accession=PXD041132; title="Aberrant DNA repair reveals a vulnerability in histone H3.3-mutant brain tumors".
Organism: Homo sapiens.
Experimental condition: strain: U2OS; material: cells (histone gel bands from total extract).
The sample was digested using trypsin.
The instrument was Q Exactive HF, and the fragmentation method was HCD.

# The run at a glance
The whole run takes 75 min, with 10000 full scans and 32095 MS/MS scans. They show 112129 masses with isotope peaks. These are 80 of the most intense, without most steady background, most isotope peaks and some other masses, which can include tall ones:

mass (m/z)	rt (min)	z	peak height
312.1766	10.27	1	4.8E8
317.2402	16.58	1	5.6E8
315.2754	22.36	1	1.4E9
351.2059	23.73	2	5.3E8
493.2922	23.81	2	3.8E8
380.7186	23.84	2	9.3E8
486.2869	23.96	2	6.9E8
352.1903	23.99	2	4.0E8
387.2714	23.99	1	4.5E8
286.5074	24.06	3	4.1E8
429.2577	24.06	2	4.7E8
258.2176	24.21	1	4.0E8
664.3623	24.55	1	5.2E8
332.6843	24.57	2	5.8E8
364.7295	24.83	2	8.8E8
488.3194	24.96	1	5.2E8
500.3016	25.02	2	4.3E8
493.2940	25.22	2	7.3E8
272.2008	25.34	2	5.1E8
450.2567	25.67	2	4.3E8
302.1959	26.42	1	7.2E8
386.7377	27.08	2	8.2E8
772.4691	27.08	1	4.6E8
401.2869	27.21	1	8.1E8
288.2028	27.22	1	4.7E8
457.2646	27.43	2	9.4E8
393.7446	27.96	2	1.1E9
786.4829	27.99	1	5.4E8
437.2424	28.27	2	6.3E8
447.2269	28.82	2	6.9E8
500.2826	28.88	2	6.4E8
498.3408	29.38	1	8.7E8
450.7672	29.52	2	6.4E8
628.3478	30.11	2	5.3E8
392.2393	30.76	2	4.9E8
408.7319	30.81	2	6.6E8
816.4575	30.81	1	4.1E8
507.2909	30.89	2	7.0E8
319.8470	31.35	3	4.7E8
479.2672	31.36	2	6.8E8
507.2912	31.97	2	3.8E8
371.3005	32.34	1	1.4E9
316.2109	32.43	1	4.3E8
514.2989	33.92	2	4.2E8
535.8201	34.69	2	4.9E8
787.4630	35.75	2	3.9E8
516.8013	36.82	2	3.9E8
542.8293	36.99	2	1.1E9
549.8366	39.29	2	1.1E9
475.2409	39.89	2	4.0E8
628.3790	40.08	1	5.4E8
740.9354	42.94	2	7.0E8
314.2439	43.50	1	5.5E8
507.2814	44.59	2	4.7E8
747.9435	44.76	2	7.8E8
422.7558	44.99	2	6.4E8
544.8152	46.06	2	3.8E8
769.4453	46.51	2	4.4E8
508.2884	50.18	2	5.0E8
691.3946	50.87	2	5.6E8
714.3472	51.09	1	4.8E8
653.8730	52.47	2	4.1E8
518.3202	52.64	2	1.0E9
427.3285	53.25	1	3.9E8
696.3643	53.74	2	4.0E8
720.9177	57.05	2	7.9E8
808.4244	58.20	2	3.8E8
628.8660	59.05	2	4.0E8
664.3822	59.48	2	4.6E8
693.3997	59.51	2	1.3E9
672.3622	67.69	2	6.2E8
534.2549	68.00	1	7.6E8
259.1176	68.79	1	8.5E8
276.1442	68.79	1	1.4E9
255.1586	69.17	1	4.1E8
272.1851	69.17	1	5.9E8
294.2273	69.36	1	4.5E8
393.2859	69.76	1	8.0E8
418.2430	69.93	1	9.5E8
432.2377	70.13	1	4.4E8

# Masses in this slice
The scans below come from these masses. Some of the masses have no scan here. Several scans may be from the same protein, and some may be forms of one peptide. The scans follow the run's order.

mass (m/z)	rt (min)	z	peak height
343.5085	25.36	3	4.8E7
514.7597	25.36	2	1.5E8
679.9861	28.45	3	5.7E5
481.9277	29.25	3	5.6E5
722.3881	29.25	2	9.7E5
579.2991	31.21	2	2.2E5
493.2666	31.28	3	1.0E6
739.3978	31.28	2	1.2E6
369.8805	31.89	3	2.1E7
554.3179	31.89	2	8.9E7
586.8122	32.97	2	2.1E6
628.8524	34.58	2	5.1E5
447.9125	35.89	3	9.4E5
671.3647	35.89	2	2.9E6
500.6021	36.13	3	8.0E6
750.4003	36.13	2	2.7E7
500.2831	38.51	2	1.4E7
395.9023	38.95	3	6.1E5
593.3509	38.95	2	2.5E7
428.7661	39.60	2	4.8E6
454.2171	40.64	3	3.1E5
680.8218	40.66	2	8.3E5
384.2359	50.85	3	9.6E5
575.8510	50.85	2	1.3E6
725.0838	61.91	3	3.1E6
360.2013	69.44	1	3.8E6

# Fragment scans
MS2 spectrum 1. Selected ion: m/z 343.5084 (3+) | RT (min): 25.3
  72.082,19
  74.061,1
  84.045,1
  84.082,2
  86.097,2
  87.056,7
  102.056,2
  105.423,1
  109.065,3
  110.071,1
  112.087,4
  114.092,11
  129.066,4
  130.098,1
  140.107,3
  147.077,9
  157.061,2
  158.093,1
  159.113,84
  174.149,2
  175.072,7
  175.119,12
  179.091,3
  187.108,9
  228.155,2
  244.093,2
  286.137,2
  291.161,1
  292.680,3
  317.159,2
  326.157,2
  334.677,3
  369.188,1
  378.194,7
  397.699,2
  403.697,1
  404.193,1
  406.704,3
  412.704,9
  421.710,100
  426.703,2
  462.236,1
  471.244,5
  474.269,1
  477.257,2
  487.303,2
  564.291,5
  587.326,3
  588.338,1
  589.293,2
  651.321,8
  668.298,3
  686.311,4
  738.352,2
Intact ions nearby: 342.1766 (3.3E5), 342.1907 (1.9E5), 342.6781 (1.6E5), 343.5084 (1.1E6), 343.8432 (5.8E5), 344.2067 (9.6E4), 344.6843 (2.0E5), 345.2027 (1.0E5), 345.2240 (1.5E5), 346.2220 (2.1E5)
ID: SVSSSSYRR
ID confidence: 99%
From: Vimentin (VIM, P08670)
Peak identities:
72.082  V immonium
112.087  R-NH3 immonium
147.077  SS-CO internal
157.061  SS-H2O internal
158.093  y1-NH3
159.113  a2
175.072  SS internal
175.119  y1
187.108  b2
291.161  y4²⁺
334.677  y5²⁺
369.188  y6-H2O²⁺
378.194  y6²⁺
412.704  y7-H2O²⁺
421.710  y7²⁺
462.236  y8-H2O²⁺
471.244  y8²⁺
477.257  y3-NH3
564.291  y4-NH3
651.321  y5-NH3
738.352  y6-NH3

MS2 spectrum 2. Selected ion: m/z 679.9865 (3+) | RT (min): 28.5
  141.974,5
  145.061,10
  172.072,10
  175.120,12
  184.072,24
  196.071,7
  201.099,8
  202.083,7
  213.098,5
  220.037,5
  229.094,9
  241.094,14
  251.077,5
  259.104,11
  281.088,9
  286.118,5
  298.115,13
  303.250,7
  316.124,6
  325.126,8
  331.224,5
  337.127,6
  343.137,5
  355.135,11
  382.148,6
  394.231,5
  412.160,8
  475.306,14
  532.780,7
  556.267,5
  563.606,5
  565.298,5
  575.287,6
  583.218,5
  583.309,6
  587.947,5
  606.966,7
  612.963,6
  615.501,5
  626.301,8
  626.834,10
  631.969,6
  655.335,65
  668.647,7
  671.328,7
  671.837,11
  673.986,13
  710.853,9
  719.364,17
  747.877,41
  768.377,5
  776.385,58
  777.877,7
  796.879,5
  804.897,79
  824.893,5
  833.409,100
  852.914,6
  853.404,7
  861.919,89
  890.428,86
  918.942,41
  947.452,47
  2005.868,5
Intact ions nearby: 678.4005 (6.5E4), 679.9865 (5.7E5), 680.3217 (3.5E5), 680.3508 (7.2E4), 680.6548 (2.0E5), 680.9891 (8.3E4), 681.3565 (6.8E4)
ID: GSGGGGGGGGQGSTNYGK[+56.0262]SQRR
ID confidence: 85%
From: Isoform 3 of Heterogeneous nuclear ribonucleoprotein A/B (HNRNPAB, Q99729-3)
Peak identities:
145.061  b2
172.072  GGG internal
175.120  y1
184.072  b3-H2O
202.083  b3
229.094  GGGG internal
241.094  b4-H2O
259.104  b4
298.115  b5-H2O
316.124  b5
331.224  y2
355.135  b6-H2O
394.231  y6²⁺
412.160  b7-H2O
532.780  y8²⁺
583.218  b10-H2O
583.309  y9²⁺
612.963  y19³⁺
631.969  y20³⁺
655.335  y11²⁺
673.986  parent-H2O³⁺
710.853  y12-NH3²⁺
719.364  y12²⁺
747.877  y13²⁺
776.385  y14²⁺
804.897  y15²⁺
824.893  y16-NH3²⁺
833.409  y16²⁺
852.914  y17-H2O²⁺
853.404  y17-NH3²⁺
861.919  y17²⁺
890.428  y18²⁺
918.942  y19²⁺
947.452  y20²⁺

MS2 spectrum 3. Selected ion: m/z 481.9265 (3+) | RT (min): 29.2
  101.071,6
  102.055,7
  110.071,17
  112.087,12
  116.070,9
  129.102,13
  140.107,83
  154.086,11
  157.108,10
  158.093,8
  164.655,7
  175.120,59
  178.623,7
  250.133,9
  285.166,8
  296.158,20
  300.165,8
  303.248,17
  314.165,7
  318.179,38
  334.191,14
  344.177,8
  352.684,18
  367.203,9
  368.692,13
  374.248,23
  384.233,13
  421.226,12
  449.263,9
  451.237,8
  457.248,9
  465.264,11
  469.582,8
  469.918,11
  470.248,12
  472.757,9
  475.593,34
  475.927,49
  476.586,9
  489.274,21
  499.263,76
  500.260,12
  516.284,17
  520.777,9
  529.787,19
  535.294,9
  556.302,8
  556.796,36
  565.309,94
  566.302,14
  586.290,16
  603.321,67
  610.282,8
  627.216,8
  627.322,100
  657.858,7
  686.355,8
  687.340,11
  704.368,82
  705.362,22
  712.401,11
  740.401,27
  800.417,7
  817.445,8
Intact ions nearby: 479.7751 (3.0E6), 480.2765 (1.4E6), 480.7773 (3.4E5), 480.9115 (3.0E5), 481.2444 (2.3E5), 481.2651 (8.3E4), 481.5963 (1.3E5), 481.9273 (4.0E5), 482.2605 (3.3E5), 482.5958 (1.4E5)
ID: RQVDQLTNDKAR
ID confidence: 99%
From: Vimentin (VIM, P08670)
Peak identities:
101.071  Q immonium
112.087  R-NH3 immonium
157.108  y1-H2O
158.093  y1-NH3
175.120  y1
250.133  b4²⁺
285.166  b2
314.165  b5²⁺
344.177  y6-NH3²⁺
352.684  y6²⁺
367.203  b3-NH3
374.248  y3
384.233  b3
421.226  b7²⁺
475.927  parent-H2O³⁺
489.274  y4
499.263  b4
586.290  y5-NH3
603.321  y5
610.282  b5-NH3
627.322  b5
686.355  y6-H2O
687.340  y6-NH3
704.368  y6
740.401  b6
800.417  y7-NH3
817.445  y7

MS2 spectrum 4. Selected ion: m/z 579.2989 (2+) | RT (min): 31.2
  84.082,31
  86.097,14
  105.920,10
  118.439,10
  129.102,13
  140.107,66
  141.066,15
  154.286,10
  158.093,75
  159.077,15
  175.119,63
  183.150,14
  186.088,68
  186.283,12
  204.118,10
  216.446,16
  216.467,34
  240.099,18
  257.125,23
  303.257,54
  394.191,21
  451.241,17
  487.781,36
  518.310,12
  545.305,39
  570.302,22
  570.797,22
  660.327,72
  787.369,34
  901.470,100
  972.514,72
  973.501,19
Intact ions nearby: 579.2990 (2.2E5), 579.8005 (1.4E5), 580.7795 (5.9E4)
ID: NAAGK[+56.0262]DGK[+56.0262]ER
ID confidence: 85%
From: Striatin-4 (STRN4, Q9NRL3)
Peak identities:
158.093  a2
175.119  y1
186.088  b2
240.099  b3-NH3
257.125  b3
451.241  y7²⁺
545.305  y4
660.327  y5
901.470  y7
972.514  y8

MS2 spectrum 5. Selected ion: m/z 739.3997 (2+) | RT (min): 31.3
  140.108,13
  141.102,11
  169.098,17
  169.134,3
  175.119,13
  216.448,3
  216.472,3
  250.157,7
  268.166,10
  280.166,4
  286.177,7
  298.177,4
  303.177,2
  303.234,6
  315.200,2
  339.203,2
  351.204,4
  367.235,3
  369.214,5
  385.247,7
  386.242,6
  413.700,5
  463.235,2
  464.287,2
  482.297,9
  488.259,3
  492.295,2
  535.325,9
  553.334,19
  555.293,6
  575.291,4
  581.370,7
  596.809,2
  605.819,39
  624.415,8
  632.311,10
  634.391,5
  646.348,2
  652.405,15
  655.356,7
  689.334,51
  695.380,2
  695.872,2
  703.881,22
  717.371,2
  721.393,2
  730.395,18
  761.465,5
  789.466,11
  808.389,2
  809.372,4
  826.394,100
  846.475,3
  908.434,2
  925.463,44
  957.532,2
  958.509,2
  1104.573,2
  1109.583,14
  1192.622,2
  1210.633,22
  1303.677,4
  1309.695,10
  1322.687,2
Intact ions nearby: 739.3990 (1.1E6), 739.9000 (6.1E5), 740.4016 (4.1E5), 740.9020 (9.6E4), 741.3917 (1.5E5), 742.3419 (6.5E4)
ID: APVTK[+56.0262]VHGGSGGAQR
ID confidence: 90%
From: PDZ and LIM domain protein 3 (PDLIM3, Q53GG5)
Peak identities:
141.102  a2
169.098  b2
175.119  y1
250.157  b3-H2O
268.166  b3
280.166  PVT-H2O internal
286.177  TK[+56.0262] internal
298.177  PVT internal
303.177  y2
351.204  b4-H2O
367.235  VTK[+56.0262]-H2O internal
369.214  b4
385.247  VTK[+56.0262] internal
413.700  y9²⁺
463.235  y10²⁺
482.297  PVTK[+56.0262] internal
488.259  y5
535.325  b5-H2O
553.334  b5
555.293  y11²⁺
575.291  y6
581.370  PVTK[+56.0262]V internal
596.809  y12-H2O²⁺
605.819  y12²⁺
632.311  y7
634.391  b6-H2O
646.348  y13-H2O²⁺
652.405  b6
655.356  y13²⁺
689.334  y8
703.881  y14²⁺
730.395  parent-H2O²⁺
761.465  a7
789.466  b7
808.389  y9-H2O
809.372  y9-NH3
826.394  y9
908.434  y10-NH3
925.463  y10
1104.573  b12
1109.583  y11
1192.622  y12-H2O
1210.633  y12
1303.677  b14
1309.695  y13

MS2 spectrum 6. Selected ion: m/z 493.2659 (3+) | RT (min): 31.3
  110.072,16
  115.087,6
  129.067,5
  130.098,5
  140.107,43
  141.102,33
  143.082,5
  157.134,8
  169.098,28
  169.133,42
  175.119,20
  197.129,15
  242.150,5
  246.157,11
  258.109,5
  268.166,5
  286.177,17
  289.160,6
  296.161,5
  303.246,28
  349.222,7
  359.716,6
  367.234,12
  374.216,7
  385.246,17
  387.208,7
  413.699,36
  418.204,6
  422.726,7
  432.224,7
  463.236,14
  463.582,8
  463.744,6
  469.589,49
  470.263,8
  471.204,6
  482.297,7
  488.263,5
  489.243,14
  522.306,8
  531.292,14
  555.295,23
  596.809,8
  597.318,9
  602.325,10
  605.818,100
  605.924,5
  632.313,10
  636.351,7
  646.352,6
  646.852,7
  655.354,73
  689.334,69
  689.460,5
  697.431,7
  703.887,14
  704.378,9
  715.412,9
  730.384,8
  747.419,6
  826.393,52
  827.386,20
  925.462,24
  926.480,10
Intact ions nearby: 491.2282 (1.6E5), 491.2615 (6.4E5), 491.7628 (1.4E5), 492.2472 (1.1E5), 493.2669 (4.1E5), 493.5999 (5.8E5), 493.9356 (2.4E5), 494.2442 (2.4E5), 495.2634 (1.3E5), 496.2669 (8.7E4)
Same neutral mass as scan 5, in a different charge state and at about the same time. The peaks in common include that scan's y9, y9²⁺, y10, y10²⁺, y11²⁺, y12²⁺, y13²⁺ and y14²⁺.
ID: APVTK[+56.0262]VHGGSGGAQR
ID confidence: 90%
From: PDZ and LIM domain protein 3 (PDLIM3, Q53GG5)
Peak identities:
110.072  H immonium
129.067  GA internal
141.102  a2
169.098  b2
169.133  PV-CO internal
175.119  y1
197.129  PV internal
268.166  b3
286.177  TK[+56.0262] internal
367.234  VTK[+56.0262]-H2O internal
374.216  y3
385.246  VTK[+56.0262] internal
413.699  y9²⁺
463.236  y10²⁺
469.589  y14³⁺
482.297  PVTK[+56.0262] internal
488.263  y5
522.306  TK[+56.0262]VH internal
555.295  y11²⁺
596.809  y12-H2O²⁺
605.818  y12²⁺
632.313  y7
646.352  y13-H2O²⁺
646.852  y13-H2O²⁺ M+1
655.354  y13²⁺
689.334  y8
703.887  y14²⁺
826.393  y9
925.462  y10

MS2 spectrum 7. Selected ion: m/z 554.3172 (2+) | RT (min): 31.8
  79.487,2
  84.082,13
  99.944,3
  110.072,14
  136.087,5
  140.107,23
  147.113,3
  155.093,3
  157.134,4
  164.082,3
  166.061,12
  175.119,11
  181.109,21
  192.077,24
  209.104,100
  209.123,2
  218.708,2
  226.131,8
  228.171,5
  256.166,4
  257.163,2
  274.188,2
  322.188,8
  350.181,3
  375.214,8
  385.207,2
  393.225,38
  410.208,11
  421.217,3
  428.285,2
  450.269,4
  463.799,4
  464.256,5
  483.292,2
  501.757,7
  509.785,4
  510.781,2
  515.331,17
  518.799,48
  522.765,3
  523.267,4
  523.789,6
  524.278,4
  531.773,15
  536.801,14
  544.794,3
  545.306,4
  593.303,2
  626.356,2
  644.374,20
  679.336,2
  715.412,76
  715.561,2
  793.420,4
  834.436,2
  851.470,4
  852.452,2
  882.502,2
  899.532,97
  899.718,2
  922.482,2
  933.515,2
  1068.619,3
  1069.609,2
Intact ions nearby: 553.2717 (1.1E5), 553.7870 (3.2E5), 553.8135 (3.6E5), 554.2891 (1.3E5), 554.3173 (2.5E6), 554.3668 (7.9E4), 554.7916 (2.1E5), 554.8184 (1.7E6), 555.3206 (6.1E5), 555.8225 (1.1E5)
ID: AHK[+56.0262]AEGK[+56.0262]VR
ID confidence: 90%
From: Peroxiredoxin-5, mitochondrial (PRDX5, P30044)
Peak identities:
110.072  H immonium
175.119  y1
181.109  a2
209.104  b2
228.171  K[+56.0262]A-CO internal
256.166  K[+56.0262]A internal
257.163  y2-NH3
274.188  y2
322.188  HK[+56.0262] internal
375.214  b3-H2O
385.207  K[+56.0262]AE internal
393.225  b3
450.269  y7²⁺
515.331  y4
518.799  y8²⁺
593.303  b5
644.374  y5
715.412  y6
882.502  y7-NH3
899.532  y7
933.515  b8

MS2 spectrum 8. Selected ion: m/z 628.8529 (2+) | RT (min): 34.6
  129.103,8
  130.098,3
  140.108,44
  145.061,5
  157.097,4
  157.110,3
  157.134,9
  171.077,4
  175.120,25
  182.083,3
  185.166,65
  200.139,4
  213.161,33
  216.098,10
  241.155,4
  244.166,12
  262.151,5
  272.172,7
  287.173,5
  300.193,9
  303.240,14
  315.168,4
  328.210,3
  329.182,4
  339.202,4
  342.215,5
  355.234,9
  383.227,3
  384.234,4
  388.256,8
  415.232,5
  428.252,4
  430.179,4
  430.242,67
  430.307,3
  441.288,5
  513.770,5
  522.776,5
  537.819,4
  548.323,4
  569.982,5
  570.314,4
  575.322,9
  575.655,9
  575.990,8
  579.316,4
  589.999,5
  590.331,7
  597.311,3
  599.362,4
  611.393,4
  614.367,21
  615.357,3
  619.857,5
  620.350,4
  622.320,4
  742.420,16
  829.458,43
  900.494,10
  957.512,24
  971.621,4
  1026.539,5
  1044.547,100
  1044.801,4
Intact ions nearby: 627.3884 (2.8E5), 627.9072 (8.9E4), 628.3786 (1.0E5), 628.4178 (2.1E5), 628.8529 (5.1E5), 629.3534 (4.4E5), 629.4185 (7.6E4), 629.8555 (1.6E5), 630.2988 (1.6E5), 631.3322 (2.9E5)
ID: VLSGASQK[+56.0262]PASR
ID confidence: 90%
From: Pyruvate dehydrogenase E1 component subunit alpha, somatic form, mitochondrial (PDHA1, P08559)
Peak identities:
145.061  SG internal
157.110  y1-H2O
175.120  y1
185.166  a2
213.161  b2
216.098  SQ internal
262.151  y2
300.193  b3
329.182  LSGA internal
339.202  b4-H2O
415.232  y7²⁺
428.252  b5
430.242  y4
513.770  y10-H2O²⁺
522.776  y10²⁺
570.314  y11-H2O²⁺
579.316  y11²⁺
614.367  y5
619.857  parent-H2O²⁺
742.420  y6
829.458  y7
900.494  y8
957.512  y9
1026.539  y10-H2O
1044.547  y10

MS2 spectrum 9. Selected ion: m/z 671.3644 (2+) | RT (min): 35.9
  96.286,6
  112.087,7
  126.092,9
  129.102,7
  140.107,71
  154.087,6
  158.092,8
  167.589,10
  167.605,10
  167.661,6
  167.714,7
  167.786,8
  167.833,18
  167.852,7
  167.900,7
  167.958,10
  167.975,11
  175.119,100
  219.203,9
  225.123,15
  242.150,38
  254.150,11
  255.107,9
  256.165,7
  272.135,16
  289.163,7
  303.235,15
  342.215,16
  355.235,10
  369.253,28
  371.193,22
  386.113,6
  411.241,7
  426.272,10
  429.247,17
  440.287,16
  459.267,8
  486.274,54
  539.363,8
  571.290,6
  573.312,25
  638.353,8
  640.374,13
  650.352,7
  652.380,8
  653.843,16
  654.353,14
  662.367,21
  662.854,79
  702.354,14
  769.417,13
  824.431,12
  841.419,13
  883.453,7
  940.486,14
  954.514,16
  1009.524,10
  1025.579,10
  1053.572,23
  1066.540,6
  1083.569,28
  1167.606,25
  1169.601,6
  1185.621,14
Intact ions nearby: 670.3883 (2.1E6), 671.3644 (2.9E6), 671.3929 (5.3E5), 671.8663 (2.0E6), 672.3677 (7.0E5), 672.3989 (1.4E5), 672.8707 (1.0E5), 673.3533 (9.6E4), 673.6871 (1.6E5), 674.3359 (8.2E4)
ID: GK[+56.0262]ELRENGINR
ID confidence: 90%
From: Deoxyhypusine synthase (DHPS, P49366)
Peak identities:
112.087  R-NH3 immonium
158.092  y1-NH3
175.119  y1
225.123  b2-NH3
242.150  b2
272.135  y2-NH3
289.163  y2
371.193  b3
459.267  y4
486.274  y8²⁺
573.312  y5
640.374  b5
662.367  parent-H2O²⁺
662.854  parent-NH3²⁺
702.354  y6
769.417  b6
841.419  y7-NH3
883.453  b7
940.486  b8
954.514  y8-NH3
1025.579  a9
1053.572  b9
1083.569  y9-NH3
1167.606  b10

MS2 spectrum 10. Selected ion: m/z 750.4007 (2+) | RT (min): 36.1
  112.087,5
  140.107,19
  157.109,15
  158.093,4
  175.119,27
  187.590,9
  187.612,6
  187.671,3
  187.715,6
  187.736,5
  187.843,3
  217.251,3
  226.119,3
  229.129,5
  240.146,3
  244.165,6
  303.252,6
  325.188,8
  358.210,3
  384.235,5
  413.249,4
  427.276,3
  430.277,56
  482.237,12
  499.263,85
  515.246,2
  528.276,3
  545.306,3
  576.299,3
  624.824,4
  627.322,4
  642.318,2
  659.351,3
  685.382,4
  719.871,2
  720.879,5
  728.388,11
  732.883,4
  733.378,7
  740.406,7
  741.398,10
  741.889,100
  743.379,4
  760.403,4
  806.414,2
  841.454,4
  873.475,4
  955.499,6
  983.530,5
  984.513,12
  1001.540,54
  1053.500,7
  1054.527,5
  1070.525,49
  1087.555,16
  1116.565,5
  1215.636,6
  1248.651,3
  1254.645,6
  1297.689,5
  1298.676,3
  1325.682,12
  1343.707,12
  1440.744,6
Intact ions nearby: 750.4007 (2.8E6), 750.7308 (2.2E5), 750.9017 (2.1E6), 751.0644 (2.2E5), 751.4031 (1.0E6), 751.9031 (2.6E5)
Against scan 3, this peptide measures about 56.03 Da heavier. Shared peaks include scan 3's b3, b4, b5, b6 and y1. Shifted by that mass: scan 3's y3 to 430.277, y4 to 545.306, y5 to 659.351, y6 to 760.403, y7 to 873.475.
ID: RQVDQLTNDK[+56.0262]AR
ID confidence: 90%
From: Vimentin (VIM, P08670)
Peak identities:
112.087  R-NH3 immonium
157.109  y1-H2O
158.093  y1-NH3
175.119  y1
229.129  y2-NH3
384.235  b3
413.249  y3-NH3
430.277  y3
482.237  b4-NH3
499.263  b4
515.246  TNDK[+56.0262] internal
528.276  y4-NH3
545.306  y4
627.322  b5
642.318  y5-NH3
659.351  y5
740.406  b6
741.398  parent-H2O²⁺
741.889  parent-NH3²⁺
760.403  y6
841.454  b7
873.475  y7
955.499  b8
983.530  y8-H2O
984.513  y8-NH3
1001.540  y8
1053.500  b9-NH3
1070.525  b9
1116.565  y9
1215.636  y10
1254.645  b10
1297.689  a11
1325.682  b11

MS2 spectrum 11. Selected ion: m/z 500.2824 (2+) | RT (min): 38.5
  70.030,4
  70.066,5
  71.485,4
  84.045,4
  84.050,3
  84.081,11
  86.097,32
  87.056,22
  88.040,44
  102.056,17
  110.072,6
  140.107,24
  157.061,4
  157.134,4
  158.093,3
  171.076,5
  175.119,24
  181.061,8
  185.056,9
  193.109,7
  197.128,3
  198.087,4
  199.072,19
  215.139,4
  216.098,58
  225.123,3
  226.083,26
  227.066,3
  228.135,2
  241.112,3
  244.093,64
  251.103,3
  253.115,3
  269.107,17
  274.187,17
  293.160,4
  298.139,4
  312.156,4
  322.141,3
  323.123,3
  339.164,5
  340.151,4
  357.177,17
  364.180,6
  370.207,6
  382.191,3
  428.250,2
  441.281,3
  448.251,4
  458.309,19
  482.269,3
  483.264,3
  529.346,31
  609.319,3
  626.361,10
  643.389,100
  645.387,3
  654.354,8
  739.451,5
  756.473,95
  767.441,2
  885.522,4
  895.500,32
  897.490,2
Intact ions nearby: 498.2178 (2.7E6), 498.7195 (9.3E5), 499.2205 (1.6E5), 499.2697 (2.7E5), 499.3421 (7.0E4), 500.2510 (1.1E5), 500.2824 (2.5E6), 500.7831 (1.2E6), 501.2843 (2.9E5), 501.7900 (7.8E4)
ID: NELNAK[+56.0262]VR
ID confidence: 90%
From: 26S proteasome regulatory subunit 8 (PSMC5, P62195)
Peak identities:
84.045  E-H2O immonium
86.097  L/I immonium
87.056  a1
102.056  E immonium
158.093  y1-NH3
175.119  y1
216.098  a2
226.083  b2-H2O
227.066  b2-NH3
228.135  LN internal
244.093  b2
274.187  y2
339.164  b3-H2O
340.151  b3-NH3
357.177  b3
370.207  NAK[+56.0262] internal
441.281  y3-NH3
458.309  y3
529.346  y4
626.361  y5-NH3
643.389  y5
739.451  y6-NH3
756.473  y6
885.522  y7

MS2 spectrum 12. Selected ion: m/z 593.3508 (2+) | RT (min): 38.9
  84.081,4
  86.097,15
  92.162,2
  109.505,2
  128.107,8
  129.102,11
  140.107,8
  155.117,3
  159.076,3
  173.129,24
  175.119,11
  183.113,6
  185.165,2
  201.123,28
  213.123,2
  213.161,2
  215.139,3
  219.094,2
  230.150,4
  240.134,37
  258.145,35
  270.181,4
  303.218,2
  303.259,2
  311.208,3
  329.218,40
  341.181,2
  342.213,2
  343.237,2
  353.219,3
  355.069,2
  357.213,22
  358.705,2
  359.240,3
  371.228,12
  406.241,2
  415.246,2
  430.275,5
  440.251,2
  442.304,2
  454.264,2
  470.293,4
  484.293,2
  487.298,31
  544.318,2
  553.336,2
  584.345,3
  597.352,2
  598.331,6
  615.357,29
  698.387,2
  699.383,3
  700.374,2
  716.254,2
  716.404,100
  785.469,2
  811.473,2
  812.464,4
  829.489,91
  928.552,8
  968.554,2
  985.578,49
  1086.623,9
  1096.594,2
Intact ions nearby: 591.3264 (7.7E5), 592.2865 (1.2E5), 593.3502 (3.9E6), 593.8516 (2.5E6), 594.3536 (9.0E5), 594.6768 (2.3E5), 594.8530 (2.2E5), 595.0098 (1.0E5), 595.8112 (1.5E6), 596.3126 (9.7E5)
ID: VTGVITQGAK[+56.0262]R
ID confidence: 90%
From: EGF-like repeat and discoidin I-like domain-containing protein 3 (EDIL3, O43854)
Peak identities:
86.097  L/I immonium
159.076  TG internal
173.129  a2
175.119  y1
183.113  b2-H2O
185.165  VI-CO internal
201.123  b2
213.161  VI internal
215.139  IT internal
230.150  a3
240.134  b3-H2O
258.145  b3
270.181  GVI internal
329.218  a4
342.213  y2-NH3
357.213  b4
358.705  y6²⁺
359.240  y2
371.228  TGVI internal
406.241  y7-H2O²⁺
415.246  y7²⁺
430.275  y3
442.304  a5
470.293  b5
484.293  y9-H2O²⁺
487.298  y4
553.336  b6-H2O
584.345  parent-H2O²⁺
598.331  y5-NH3
615.357  y5
698.387  y6-H2O
699.383  y6-NH3
716.404  y6
811.473  y7-H2O
812.464  y7-NH3
829.489  y7
928.552  y8
968.554  y9-NH3
985.578  y9
1086.623  y10

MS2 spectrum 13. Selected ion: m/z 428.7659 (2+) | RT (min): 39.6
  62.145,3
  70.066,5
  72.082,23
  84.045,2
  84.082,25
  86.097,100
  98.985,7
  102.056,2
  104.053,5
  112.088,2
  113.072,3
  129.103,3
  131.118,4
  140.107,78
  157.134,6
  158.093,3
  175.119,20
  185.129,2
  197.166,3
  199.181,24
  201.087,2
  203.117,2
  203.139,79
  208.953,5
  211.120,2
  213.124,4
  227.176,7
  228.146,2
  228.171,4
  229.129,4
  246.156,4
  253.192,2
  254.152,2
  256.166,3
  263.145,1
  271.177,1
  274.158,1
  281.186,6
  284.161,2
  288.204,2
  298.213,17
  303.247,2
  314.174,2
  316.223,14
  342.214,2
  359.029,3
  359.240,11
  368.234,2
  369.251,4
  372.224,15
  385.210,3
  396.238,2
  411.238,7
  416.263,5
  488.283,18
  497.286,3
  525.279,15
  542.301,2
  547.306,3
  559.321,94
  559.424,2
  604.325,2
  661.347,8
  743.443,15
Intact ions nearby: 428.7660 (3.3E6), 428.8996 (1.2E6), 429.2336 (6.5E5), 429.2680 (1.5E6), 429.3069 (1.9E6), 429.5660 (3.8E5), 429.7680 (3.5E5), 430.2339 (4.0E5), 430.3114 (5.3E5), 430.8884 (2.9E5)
ID: LK[+56.0262]AELAR
ID confidence: 45%
Other possibilities: LK[+56.0262]AEIAR (confidence 45%)
These differ only by I and L, which have the same mass.
From: 28S rRNA (cytosine-C(5))-methyltransferase (NSUN5, Q96P11) (or a close relative)
Peak identities (best match):
84.045  E-H2O immonium
86.097  L/I immonium
102.056  E immonium
112.088  R-NH3 immonium
157.134  LA-CO internal
158.093  y1-NH3
175.119  y1
185.129  LA internal
201.087  AE internal
228.146  y2-H2O
228.171  K[+56.0262]A-CO internal
229.129  y2-NH3
246.156  y2
256.166  K[+56.0262]A internal
281.186  b2-NH3
298.213  b2
314.174  AEL internal
342.214  y3-NH3
359.240  y3
369.251  b3
372.224  y6²⁺
385.210  K[+56.0262]AE internal
488.283  y4
559.321  y5
743.443  y6

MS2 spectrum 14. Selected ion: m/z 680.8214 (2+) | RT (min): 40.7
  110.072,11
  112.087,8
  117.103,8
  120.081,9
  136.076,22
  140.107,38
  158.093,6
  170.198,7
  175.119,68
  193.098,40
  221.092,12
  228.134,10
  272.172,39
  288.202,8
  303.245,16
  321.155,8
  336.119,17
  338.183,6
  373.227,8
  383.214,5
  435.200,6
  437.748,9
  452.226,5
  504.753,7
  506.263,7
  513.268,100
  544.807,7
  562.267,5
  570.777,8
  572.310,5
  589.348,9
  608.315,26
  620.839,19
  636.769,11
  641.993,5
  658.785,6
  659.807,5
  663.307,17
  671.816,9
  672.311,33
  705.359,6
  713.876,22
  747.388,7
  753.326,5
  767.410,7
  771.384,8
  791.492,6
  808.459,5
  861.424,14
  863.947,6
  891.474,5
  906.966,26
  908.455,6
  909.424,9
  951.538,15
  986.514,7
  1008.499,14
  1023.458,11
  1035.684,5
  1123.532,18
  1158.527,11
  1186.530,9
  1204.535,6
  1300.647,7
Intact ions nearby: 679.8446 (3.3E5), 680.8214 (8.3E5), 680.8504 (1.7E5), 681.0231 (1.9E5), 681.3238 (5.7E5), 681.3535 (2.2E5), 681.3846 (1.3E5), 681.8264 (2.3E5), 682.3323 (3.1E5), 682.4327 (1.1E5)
ID: GYDFNRGVNYR
ID confidence: 99%
From: Deoxyhypusine synthase (DHPS, P49366)
Peak identities:
112.087  R-NH3 immonium
120.081  F immonium
136.076  Y immonium
158.093  y1-NH3
175.119  y1
193.098  a2
221.092  b2
321.155  y2-NH3
336.119  b3
338.183  y2
435.200  y3-NH3
452.226  y3
504.753  y8-NH3²⁺
513.268  y8²⁺
562.267  y9-NH3²⁺
570.777  y9²⁺
608.315  y5
671.816  parent-H2O²⁺
672.311  parent-NH3²⁺
747.388  y6-NH3
753.326  b6
861.424  y7-NH3
909.424  b8
1008.499  y8-NH3
1023.458  b9
1123.532  y9-NH3
1158.527  a10
1186.530  b10

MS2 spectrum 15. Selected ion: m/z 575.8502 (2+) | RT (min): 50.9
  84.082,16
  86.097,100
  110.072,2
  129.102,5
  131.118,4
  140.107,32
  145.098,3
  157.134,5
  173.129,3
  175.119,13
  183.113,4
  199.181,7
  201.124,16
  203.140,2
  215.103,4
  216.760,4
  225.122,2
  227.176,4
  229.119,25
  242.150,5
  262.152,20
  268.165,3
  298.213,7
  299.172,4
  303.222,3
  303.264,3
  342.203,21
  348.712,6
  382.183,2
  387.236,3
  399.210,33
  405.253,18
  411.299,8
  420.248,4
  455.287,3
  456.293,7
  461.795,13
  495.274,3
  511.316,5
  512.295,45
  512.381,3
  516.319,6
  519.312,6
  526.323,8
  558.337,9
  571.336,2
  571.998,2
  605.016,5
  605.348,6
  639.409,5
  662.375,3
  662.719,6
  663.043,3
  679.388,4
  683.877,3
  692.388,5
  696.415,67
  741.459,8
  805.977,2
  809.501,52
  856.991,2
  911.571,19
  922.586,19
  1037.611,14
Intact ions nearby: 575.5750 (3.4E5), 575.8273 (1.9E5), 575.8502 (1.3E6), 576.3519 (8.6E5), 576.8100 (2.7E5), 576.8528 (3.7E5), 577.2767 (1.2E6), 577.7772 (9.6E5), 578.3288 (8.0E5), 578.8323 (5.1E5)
ID: LDILK[+56.0262]IHSR
ID confidence: 90%
From: 26S proteasome regulatory subunit 8 (PSMC5, P62195)
Peak identities:
86.097  L/I immonium
110.072  H immonium
175.119  y1
199.181  IL-CO internal
201.124  a2
227.176  IL internal
229.119  b2
262.152  y2
298.213  LK[+56.0262] internal
342.203  b3
348.712  y5²⁺
382.183  y3-NH3
399.210  y3
405.253  y6²⁺
411.299  ILK[+56.0262] internal
455.287  b4
461.795  y7²⁺
495.274  y4-NH3
512.295  y4
519.312  y8²⁺
526.323  DILK[+56.0262] internal
639.409  b5
679.388  y5-NH3
696.415  y5
809.501  y6
922.586  y7
1037.611  y8

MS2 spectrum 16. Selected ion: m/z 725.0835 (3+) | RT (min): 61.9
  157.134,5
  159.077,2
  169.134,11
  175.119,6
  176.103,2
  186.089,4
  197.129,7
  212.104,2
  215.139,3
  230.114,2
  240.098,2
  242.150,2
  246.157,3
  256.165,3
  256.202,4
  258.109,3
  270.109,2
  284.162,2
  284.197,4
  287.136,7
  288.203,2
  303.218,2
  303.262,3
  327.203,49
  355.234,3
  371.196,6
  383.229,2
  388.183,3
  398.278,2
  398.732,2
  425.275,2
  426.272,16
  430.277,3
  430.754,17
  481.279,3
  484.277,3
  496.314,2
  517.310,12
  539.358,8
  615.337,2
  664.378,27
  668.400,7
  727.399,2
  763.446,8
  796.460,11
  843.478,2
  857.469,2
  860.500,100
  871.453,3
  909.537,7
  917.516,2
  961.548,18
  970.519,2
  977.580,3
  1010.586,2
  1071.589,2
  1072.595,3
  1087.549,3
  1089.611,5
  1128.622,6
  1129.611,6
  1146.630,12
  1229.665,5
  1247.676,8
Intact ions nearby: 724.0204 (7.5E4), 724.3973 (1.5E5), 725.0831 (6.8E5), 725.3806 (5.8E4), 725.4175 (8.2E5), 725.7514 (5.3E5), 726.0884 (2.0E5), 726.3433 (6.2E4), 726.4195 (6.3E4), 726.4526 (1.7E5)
ID: ALLQELQRWAGPLPATHLR at M+3
ID confidence: 55%
Other possibilities: LGALALPRGDRPGRAPPAASAR at M+3 (confidence 15%)
More than one peptide fits the precursor and some of the fragments.
From: Adenine DNA glycosylase (MUTYH, Q9UIF7), if the peptide is right
Peak identities (best match):
157.134  a2
175.119  y1
288.203  y2
398.278  a4
426.272  b4
481.279  y9²⁺
668.400  b6
796.460  b7

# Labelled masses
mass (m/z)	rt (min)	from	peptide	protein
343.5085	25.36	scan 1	SVSSSSYRR	VIM
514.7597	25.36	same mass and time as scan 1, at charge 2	SVSSSSYRR	VIM
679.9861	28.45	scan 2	GSGGGGGGGGQGSTNYGK[+56.0262]SQRR	HNRNPAB
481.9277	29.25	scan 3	RQVDQLTNDKAR	VIM
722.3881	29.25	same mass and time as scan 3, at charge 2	RQVDQLTNDKAR	VIM
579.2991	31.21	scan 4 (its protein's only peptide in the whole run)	NAAGK[+56.0262]DGK[+56.0262]ER	STRN4 (rests on one peptide)
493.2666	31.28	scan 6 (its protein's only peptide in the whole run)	APVTK[+56.0262]VHGGSGGAQR	PDLIM3 (rests on one peptide)
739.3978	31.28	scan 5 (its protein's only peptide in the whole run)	APVTK[+56.0262]VHGGSGGAQR	PDLIM3 (rests on one peptide)
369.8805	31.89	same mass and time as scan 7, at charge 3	AHK[+56.0262]AEGK[+56.0262]VR	PRDX5
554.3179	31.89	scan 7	AHK[+56.0262]AEGK[+56.0262]VR	PRDX5
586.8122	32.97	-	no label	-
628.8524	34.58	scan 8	VLSGASQK[+56.0262]PASR	PDHA1
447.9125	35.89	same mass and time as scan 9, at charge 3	GK[+56.0262]ELRENGINR	DHPS
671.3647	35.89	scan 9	GK[+56.0262]ELRENGINR	DHPS
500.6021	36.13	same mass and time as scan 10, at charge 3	RQVDQLTNDK[+56.0262]AR	VIM
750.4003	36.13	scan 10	RQVDQLTNDK[+56.0262]AR	VIM
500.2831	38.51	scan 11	NELNAK[+56.0262]VR	PSMC5
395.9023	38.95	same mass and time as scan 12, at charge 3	VTGVITQGAK[+56.0262]R	EDIL3
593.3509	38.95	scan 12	VTGVITQGAK[+56.0262]R	EDIL3
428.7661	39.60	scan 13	LK[+56.0262]AELAR (I or L uncertain)	NSUN5 (or a close relative)
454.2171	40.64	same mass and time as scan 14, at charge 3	GYDFNRGVNYR	DHPS
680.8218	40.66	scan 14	GYDFNRGVNYR	DHPS
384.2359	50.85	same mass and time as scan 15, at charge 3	LDILK[+56.0262]IHSR	PSMC5
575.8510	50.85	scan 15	LDILK[+56.0262]IHSR	PSMC5
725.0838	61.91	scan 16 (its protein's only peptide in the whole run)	ALLQELQRWAGPLPATHLR at M+3 (uncertain)	MUTYH, if the peptide is right (rests on one peptide)
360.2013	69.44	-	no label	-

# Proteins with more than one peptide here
- Scans 1, 3 and 10: 2 peptides of Vimentin (VIM, P08670). These scans cover residues 5-13 and 159-170 of its 466 residues.
- Scans 9 and 14: 2 peptides of Deoxyhypusine synthase (DHPS, P49366). These scans cover residues 33-43 and 155-165 of its 369 residues.
- Scans 11 and 15: 2 peptides of 26S proteasome regulatory subunit 8 (PSMC5, P62195). These scans cover residues 50-57 and 326-334 of its 406 residues.